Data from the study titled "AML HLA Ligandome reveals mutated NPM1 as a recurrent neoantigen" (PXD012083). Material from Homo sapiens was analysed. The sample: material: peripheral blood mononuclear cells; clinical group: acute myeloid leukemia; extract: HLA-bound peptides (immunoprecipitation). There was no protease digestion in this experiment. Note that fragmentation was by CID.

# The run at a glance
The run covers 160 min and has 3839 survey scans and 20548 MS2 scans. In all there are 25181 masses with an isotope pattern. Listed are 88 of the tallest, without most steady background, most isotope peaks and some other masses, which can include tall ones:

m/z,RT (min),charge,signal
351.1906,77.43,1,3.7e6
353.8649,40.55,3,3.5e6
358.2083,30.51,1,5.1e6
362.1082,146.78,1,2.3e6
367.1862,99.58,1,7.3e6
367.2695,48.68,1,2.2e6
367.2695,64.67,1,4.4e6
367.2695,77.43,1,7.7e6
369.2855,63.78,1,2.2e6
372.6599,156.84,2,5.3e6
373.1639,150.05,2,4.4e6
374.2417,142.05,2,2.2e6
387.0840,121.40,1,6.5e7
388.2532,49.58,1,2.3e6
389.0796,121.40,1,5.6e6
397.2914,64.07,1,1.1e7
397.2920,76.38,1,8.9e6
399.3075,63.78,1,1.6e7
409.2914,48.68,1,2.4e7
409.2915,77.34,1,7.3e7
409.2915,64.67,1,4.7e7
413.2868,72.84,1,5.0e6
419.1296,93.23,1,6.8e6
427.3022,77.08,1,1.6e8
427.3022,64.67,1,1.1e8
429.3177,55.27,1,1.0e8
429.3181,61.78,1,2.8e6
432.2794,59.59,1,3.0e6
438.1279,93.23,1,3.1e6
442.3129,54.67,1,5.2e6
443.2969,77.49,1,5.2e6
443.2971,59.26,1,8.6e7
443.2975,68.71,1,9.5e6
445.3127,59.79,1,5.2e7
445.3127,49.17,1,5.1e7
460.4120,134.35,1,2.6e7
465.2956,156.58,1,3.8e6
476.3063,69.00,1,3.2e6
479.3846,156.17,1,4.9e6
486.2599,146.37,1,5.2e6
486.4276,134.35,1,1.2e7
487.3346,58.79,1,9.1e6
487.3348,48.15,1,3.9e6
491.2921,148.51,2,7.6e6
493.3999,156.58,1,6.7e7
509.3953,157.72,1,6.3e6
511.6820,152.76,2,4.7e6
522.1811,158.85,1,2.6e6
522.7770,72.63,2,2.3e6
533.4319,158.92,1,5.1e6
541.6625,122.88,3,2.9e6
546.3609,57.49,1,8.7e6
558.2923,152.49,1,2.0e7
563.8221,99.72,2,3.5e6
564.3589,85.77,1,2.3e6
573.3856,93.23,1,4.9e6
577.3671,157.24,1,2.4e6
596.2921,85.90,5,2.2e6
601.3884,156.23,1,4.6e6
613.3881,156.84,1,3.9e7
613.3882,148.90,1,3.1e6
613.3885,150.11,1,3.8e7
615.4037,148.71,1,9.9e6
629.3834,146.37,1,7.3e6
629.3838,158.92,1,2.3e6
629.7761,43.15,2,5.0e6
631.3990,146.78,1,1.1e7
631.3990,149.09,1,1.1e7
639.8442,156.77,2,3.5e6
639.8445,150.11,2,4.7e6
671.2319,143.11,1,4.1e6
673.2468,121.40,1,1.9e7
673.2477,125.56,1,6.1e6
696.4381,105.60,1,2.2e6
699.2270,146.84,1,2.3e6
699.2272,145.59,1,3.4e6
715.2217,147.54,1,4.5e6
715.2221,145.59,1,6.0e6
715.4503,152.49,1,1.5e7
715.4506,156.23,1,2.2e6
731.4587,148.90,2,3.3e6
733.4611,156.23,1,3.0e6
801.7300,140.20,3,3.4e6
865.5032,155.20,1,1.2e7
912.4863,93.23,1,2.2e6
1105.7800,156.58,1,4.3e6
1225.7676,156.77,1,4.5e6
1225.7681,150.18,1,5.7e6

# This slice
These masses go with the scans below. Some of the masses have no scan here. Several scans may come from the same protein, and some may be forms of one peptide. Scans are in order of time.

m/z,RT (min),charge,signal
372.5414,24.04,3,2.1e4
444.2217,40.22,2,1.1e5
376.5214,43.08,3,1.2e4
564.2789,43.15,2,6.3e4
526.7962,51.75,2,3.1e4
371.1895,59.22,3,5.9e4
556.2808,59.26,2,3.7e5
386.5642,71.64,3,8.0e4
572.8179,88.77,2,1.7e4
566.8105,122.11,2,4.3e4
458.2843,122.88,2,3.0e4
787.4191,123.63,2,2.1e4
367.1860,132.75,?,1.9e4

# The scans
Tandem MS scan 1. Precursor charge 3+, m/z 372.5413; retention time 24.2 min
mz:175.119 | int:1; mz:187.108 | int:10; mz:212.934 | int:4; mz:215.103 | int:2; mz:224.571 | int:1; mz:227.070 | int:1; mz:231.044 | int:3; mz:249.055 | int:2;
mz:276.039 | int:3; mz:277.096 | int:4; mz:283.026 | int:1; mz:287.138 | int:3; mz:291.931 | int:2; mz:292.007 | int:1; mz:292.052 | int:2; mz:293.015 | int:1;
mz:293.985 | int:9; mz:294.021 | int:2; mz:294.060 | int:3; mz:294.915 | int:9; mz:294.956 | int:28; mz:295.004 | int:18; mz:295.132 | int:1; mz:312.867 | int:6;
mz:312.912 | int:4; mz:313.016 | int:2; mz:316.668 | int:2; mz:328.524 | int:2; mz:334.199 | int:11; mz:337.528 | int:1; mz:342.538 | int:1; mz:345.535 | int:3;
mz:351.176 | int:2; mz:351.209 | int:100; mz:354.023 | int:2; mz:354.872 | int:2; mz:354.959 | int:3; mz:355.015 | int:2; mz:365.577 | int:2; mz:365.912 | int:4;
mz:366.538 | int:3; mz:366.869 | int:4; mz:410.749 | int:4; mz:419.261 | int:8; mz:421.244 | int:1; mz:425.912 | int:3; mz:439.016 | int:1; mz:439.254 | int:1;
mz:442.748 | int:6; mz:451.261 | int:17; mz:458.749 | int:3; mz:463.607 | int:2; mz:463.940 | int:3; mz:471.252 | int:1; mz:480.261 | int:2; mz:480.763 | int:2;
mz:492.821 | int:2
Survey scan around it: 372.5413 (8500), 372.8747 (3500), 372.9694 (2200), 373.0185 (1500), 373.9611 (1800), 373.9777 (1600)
Possible sequences: not identified

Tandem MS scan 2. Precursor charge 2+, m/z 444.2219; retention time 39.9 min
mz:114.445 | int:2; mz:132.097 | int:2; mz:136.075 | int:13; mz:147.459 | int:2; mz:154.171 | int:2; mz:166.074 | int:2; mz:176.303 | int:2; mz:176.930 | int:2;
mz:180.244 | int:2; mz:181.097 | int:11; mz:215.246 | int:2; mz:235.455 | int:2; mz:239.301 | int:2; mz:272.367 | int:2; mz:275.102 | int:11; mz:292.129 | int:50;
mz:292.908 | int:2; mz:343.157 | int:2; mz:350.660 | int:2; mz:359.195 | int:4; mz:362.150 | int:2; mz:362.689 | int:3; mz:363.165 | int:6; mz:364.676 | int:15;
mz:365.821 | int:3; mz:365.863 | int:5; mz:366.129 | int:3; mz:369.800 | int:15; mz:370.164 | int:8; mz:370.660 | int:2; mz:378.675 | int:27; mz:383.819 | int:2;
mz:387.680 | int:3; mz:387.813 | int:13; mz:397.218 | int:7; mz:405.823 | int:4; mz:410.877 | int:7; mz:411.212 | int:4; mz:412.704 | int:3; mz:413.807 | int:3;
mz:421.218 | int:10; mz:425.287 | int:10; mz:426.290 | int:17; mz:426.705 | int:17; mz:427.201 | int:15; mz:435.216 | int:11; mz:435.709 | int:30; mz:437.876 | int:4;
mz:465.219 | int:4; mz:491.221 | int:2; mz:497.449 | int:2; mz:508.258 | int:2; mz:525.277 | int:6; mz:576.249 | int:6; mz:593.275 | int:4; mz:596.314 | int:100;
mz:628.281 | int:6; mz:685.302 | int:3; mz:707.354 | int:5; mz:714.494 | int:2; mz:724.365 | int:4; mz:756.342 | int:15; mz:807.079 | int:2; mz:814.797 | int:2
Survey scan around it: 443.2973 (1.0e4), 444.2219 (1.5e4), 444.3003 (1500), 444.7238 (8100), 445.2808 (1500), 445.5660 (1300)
Possible sequences:
- YQAQHGAL: 99%
From: D site-binding protein (DBP, Q10586)
Ions assigned:
- 596.314: y6
- 292.129: b2
- 435.709: precursor-17^2
- 378.675: b7^2
- 756.342: b7
- 136.075: imm. Y
- 435.216: precursor-18^2
- 275.102: b2-17
- 370.164: b7-17^2
- 397.218: y4
- 363.165: b3
- 628.281: b5
- 525.277: y5
- 724.365: y7
- 465.219: internal QAQH
- 685.302: b6
- 362.689: y7^2
- 491.221: b4
- 343.157: b6^2

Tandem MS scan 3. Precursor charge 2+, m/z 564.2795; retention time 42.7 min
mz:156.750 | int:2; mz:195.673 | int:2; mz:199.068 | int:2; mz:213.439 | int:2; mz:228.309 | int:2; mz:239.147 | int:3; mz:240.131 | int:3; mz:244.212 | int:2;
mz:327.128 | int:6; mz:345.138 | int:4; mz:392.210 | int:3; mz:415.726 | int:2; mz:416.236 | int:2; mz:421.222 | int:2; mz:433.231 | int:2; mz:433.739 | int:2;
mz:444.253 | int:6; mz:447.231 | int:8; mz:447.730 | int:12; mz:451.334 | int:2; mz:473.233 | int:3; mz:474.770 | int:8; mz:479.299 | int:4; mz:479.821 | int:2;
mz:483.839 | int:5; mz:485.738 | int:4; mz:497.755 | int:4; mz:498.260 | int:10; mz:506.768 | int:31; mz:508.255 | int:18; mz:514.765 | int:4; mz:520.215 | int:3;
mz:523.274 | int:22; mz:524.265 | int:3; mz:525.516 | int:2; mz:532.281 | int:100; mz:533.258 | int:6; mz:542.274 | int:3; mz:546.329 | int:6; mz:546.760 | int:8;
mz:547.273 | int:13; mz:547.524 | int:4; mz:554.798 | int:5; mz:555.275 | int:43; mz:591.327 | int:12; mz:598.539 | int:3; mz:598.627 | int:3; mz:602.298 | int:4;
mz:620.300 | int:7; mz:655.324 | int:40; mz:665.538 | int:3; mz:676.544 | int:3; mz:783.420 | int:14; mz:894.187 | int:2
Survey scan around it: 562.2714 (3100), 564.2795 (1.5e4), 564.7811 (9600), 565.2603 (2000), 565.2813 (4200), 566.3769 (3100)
Possible sequences:
- DTQKFSVM(+15.99)R: 99%
From: DNA replication licensing factor MCM2 (MCM2, P49736)
Ions assigned:
- 532.281: precursor-64^2
- 555.275: precursor-18^2
- 655.324: y5
- 506.768: y8^2
- 508.255: y4
- 783.420: y6
- 447.730: y7-17^2
- 591.327: y5-64
- 498.260: y8-17^2
- 447.231: y7-18^2
- 620.300: b5
- 327.128: b3-18
- 444.253: y4-64
- 602.298: b5-18
- 497.755: y8-18^2
- 345.138: b3
- 392.210: y6^2
- 473.233: b4
- 421.222: y3
- 199.068: b2-18

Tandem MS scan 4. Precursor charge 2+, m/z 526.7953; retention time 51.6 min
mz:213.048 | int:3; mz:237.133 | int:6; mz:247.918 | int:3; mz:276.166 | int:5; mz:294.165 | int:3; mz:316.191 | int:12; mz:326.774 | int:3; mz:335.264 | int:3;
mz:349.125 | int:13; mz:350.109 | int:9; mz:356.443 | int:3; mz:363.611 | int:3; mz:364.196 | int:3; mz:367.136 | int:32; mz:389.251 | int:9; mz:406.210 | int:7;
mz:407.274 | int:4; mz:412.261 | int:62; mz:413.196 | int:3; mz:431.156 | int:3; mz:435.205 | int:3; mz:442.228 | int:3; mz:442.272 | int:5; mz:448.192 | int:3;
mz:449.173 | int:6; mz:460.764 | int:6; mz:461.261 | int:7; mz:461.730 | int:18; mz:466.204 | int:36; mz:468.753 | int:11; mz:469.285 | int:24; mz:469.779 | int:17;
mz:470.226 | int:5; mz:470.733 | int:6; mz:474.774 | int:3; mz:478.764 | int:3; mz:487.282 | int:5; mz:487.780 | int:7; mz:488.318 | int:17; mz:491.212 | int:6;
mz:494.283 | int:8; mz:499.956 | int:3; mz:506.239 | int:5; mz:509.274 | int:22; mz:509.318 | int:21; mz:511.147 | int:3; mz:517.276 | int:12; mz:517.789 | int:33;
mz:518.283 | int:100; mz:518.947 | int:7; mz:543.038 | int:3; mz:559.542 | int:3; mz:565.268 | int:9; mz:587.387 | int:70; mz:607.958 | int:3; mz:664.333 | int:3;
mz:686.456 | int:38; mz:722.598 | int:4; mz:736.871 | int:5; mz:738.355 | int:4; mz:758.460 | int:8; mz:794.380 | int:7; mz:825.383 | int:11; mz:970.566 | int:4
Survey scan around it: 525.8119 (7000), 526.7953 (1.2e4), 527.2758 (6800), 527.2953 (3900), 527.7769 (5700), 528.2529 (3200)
Possible sequences:
- DNHVVVLTR: 99%
From: Serine/threonine-protein kinase Nek9 (NEK9, Q8TD19)
Ions assigned:
- 518.283: precursor-17^2
- 587.387: y5
- 412.261: y7^2
- 686.456: y6
- 466.204: b4
- 517.789: precursor-18^2
- 367.136: b3
- 469.285: y8^2
- 488.318: y4
- 349.125: b3-18
- 350.109: b3-17
- 389.251: y3
- 565.268: b5
- 460.764: y8-17^2
- 449.173: b4-17
- 237.133: internal HV
- 276.166: y2
- 213.048: b2-17
- 448.192: b4-18

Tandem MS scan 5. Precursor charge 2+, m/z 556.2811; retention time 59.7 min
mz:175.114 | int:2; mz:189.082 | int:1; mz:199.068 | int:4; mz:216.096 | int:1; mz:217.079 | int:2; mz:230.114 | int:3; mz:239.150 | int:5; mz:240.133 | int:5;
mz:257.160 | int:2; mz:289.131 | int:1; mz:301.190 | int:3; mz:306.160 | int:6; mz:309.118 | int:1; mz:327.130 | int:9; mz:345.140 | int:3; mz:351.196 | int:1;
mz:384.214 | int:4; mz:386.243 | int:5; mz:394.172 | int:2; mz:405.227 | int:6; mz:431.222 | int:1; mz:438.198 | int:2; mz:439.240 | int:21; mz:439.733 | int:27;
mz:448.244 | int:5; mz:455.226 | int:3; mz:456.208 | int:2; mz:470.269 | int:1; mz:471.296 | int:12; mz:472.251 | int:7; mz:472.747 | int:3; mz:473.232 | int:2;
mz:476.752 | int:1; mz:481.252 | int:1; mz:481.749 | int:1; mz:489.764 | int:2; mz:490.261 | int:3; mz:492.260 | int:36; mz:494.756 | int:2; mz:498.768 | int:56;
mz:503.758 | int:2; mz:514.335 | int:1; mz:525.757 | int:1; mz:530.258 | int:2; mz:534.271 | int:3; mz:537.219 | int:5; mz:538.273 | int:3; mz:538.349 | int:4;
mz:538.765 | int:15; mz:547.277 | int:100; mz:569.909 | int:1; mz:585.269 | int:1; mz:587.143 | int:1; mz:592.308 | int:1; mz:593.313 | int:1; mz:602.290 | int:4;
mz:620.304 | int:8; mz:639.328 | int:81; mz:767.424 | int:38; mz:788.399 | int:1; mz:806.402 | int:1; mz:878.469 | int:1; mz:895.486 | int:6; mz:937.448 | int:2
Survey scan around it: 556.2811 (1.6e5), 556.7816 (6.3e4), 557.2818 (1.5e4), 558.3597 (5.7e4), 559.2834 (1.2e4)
Against scan 3, this peptide measures about 16.00 Da lighter. Recurring here: scan 3's b3, b4 and b5. Shifted by that mass, divided by the ion's charge: that scan's y3 to 405.227, y4 to 492.260, y5 to 639.328, y6 to 767.424, y6^2 to 384.214.
Possible sequences:
- DTQKFSVMR: 99%
From: DNA replication licensing factor MCM2 (MCM2, P49736)
Ions assigned:
- 547.277: precursor-18^2
- 639.328: y5
- 498.768: y8^2
- 767.424: y6
- 492.260: y4
- 439.733: y7-17^2
- 439.240: y7-18^2
- 327.130: b3-18
- 620.304: b5
- 895.486: y7
- 405.227: y3
- 306.160: y2
- 448.244: y7^2
- 384.214: y6^2
- 602.290: b5-18
- 490.261: y8-17^2
- 455.226: b4-18
- 230.114: internal TQ
- 345.140: b3
- 489.764: y8-18^2
- 473.232: b4
- 937.448: b8
- 217.079: b2
- 456.208: b4-17
- 257.160: internal QK
- 289.131: y2-17
- 788.399: b7-18
- 806.402: b7
- 592.308: a5

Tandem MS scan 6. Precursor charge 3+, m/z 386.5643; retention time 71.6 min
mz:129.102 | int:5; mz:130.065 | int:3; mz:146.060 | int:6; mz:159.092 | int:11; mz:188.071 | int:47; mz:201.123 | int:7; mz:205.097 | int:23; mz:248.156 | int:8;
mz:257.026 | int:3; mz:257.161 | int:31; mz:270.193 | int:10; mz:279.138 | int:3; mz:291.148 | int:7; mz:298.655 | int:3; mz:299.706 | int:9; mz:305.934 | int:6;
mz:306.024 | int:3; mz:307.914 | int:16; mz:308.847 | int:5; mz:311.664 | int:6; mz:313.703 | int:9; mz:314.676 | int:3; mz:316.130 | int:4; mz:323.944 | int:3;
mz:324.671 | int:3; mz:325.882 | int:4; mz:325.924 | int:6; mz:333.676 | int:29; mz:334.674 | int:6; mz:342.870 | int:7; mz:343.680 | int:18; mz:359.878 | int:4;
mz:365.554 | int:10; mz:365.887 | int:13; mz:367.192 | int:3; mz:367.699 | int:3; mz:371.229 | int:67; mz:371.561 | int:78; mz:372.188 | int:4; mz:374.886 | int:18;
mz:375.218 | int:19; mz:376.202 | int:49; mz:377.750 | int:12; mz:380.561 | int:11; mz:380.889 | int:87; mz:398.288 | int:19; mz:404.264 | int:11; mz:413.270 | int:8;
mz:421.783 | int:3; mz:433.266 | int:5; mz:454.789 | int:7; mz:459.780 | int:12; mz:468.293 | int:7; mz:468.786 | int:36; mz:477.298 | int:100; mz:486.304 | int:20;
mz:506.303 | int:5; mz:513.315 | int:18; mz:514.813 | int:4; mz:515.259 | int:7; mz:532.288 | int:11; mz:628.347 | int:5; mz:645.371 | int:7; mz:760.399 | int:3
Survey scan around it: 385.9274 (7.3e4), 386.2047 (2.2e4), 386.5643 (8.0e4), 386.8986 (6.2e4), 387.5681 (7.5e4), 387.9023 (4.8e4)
Possible sequences:
- RLKDIKAQW: 99%
From: Nesprin-3 (SYNE3, Q6ZMZ3)
Ions assigned:
- 477.298: b8^2
- 380.889: precursor-17^3
- 468.786: b8-17^2
- 257.161: b4^2
- 205.097: y1
- 398.288: b3
- 513.315: b4
- 377.750: b6^2
- 380.561: precursor-18^3
- 404.264: b7-18^2
- 159.092: imm. W
- 532.288: y4
- 270.193: b2
- 313.703: b5^2
- 248.156: b4-18^2
- 413.270: b7^2
- 645.371: y5
- 515.259: y4-17
- 468.293: b8-18^2
- 628.347: y5-17
- 316.130: y2-17
- 372.188: y6-17^2
- 314.676: y5-17^2
- 760.399: y6

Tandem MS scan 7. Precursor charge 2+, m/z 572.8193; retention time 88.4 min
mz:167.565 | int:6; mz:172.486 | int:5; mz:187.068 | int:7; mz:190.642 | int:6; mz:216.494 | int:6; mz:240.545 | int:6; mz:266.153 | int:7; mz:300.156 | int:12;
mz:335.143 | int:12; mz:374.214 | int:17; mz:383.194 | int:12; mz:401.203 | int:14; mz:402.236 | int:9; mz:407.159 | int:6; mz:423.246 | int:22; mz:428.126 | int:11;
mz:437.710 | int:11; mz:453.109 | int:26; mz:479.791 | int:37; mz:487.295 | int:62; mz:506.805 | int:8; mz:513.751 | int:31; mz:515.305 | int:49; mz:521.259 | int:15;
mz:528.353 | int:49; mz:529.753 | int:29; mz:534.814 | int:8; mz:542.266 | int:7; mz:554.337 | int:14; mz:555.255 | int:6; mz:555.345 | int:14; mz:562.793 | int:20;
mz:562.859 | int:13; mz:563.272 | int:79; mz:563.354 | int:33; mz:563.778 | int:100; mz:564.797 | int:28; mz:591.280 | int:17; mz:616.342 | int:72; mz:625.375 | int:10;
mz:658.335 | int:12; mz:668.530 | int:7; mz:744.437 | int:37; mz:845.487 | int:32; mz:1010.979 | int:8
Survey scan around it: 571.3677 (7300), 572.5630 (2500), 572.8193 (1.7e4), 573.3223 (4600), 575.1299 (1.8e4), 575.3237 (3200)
Possible sequences:
- DALTKELAGAR: 99%
From: Coiled-coil domain-containing protein 102A (CCDC102A, Q96A19)
Ions assigned:
- 616.342: y6
- 487.295: y5
- 515.305: y10^2
- 744.437: y7
- 479.791: y9^2
- 845.487: y8
- 423.246: y8^2
- 374.214: y4
- 401.203: b4
- 383.194: b4-18
- 300.156: b3
- 658.335: b6
- 187.068: b2

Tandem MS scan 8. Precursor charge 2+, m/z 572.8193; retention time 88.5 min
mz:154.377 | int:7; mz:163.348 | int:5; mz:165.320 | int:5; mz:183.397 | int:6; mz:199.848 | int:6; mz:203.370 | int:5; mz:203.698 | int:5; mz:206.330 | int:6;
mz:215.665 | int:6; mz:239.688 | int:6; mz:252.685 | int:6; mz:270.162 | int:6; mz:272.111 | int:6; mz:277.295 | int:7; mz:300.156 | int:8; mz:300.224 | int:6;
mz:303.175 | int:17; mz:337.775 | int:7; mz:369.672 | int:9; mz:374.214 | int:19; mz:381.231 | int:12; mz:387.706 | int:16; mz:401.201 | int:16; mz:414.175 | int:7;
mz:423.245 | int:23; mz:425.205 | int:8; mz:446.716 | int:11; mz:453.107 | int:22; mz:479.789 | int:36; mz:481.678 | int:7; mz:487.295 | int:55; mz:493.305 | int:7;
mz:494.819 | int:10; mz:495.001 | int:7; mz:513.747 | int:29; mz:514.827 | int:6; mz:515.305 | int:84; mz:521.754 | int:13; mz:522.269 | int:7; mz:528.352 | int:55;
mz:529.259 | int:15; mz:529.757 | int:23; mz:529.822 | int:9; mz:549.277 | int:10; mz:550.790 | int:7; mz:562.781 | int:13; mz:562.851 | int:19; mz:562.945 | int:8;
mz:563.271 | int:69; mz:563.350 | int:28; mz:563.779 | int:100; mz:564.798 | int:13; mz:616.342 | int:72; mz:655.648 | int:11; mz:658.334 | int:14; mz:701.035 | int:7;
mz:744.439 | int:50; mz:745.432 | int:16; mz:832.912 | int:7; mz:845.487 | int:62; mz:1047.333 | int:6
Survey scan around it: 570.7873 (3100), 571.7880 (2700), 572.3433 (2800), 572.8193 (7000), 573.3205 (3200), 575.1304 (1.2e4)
The same precursor as scan 7 and at about the same time. Shared peaks include that scan's y4, y5, y6, y7, y8, y8^2, y9^2 and y10^2.
Possible sequences:
- DALTKELAGAR: 99%
From: Coiled-coil domain-containing protein 102A (CCDC102A, Q96A19)
Ions assigned:
- 515.305: y10^2
- 616.342: y6
- 845.487: y8
- 487.295: y5
- 744.439: y7
- 479.789: y9^2
- 423.245: y8^2
- 374.214: y4
- 303.175: y3
- 401.201: b4
- 658.334: b6
- 300.156: b3

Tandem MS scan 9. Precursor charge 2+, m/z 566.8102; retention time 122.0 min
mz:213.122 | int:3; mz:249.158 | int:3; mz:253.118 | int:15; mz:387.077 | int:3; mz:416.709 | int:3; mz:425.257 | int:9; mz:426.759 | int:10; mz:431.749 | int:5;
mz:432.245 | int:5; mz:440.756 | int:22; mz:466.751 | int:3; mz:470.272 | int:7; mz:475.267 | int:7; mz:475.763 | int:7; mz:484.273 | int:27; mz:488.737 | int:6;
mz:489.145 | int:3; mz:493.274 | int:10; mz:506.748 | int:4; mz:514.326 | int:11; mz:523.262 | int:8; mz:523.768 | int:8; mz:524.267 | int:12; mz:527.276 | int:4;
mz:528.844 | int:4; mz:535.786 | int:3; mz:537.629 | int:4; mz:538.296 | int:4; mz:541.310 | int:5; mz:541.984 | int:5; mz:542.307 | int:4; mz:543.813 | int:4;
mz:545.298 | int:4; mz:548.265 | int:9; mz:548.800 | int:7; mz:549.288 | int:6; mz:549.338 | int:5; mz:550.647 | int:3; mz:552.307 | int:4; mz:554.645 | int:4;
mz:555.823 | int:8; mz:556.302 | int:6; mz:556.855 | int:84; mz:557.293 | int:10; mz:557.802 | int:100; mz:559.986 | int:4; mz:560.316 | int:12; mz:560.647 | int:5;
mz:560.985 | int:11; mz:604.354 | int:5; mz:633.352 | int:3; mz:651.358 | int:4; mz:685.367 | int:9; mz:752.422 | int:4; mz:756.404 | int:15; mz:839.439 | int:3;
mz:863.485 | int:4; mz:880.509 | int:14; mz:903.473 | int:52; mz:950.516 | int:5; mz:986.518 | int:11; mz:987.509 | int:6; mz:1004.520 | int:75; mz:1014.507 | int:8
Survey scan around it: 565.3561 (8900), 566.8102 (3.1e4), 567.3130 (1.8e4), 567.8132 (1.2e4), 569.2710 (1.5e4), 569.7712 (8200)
Possible sequences:
- KTFARYLSF: 99%
From: DNA replication licensing factor MCM2 (MCM2, P49736)
Ions assigned:
- 557.802: precursor-18^2
- 1004.520: y8
- 903.473: y7
- 484.273: b8^2
- 440.756: b7^2
- 756.404: y6
- 253.118: y2
- 880.509: b7
- 986.518: y8-18
- 685.367: y5
- 475.763: b8-17^2
- 475.267: b8-18^2
- 432.245: b7-17^2
- 431.749: b7-18^2
- 604.354: b5
- 950.516: b8-17
- 863.485: b7-17
- 213.122: b2-17

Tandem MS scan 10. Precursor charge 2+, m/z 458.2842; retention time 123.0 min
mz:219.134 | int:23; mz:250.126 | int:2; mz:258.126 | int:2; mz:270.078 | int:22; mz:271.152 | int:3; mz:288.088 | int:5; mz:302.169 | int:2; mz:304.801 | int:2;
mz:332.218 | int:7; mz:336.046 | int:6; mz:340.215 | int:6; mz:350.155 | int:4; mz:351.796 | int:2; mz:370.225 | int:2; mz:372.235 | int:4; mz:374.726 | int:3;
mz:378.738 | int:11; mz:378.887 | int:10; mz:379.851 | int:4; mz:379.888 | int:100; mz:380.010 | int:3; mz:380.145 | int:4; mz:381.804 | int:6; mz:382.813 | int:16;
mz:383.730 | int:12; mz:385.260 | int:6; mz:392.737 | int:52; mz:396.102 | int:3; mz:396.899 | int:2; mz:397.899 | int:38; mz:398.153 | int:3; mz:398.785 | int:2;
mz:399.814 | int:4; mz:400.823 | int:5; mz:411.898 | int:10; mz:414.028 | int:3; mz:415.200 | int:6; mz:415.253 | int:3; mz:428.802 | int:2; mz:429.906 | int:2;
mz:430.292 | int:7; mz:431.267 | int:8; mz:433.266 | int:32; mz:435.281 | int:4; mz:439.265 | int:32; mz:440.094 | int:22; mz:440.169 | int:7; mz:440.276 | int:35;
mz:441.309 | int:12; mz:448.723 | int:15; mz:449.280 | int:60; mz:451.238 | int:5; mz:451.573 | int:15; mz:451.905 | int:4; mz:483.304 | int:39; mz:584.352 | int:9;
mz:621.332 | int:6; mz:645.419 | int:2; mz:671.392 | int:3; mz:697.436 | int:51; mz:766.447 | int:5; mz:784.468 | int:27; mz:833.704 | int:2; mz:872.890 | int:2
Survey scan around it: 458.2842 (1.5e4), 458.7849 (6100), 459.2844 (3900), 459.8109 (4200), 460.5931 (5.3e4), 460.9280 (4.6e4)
Possible sequences:
- NRVITLSL: 99%
From: Copine-2 (CPNE2, Q96FN4)
Ions assigned:
- 449.280: precursor-18^2
- 392.737: b7^2
- 697.436: b6
- 483.304: b4
- 433.266: y4
- 784.468: b7
- 219.134: y2
- 383.730: b7-18^2
- 584.352: b5
- 332.218: y3
- 340.215: b6-18^2
- 271.152: b2
- 415.253: y4-18
- 645.419: y6
- 302.169: internal TLS

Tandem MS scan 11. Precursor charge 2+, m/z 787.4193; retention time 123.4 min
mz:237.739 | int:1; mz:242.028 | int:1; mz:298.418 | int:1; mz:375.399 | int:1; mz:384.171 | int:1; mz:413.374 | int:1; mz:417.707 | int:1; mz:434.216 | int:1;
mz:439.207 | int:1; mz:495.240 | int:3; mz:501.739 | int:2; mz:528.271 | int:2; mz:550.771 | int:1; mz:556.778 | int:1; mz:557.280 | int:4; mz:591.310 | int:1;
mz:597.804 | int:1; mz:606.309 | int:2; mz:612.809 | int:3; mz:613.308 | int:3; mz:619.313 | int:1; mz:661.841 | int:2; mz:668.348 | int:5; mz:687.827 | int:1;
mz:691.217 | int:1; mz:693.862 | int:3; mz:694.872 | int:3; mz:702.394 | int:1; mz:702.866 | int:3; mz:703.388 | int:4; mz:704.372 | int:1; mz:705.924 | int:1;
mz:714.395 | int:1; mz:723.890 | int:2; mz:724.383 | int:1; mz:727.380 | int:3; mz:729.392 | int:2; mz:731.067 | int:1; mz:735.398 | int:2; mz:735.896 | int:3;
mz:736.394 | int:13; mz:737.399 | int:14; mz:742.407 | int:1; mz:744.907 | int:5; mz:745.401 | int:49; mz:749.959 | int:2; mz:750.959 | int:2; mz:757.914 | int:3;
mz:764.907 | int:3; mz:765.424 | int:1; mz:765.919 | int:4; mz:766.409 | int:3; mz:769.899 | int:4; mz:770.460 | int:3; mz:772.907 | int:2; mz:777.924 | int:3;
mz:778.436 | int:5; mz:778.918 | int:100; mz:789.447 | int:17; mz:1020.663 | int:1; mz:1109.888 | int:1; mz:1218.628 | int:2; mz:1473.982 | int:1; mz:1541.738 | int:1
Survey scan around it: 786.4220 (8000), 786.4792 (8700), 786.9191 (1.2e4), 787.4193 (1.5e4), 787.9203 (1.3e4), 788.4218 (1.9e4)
Possible sequences: not identified

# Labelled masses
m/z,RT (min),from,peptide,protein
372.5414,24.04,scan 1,no label,-
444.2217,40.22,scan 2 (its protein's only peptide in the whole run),YQAQHGAL,DBP (rests on one peptide)
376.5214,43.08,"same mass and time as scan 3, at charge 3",DTQKFSVM(+15.99)R,MCM2
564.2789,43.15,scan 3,DTQKFSVM(+15.99)R,MCM2
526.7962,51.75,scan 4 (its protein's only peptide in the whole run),DNHVVVLTR,NEK9 (rests on one peptide)
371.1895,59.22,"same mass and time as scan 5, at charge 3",DTQKFSVMR,MCM2
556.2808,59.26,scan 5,DTQKFSVMR,MCM2
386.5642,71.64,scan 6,RLKDIKAQW,SYNE3
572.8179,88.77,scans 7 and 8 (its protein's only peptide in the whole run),DALTKELAGAR,CCDC102A (rests on one peptide)
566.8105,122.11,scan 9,KTFARYLSF,MCM2
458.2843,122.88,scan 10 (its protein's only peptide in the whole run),NRVITLSL,CPNE2 (rests on one peptide)
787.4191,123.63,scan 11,no label,-
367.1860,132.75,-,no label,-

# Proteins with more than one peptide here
- Scans 3, 5 and 9: 2 peptides of DNA replication licensing factor MCM2 (MCM2, P49736). These scans cover residues 804-812 and 816-824 of its 904 residues.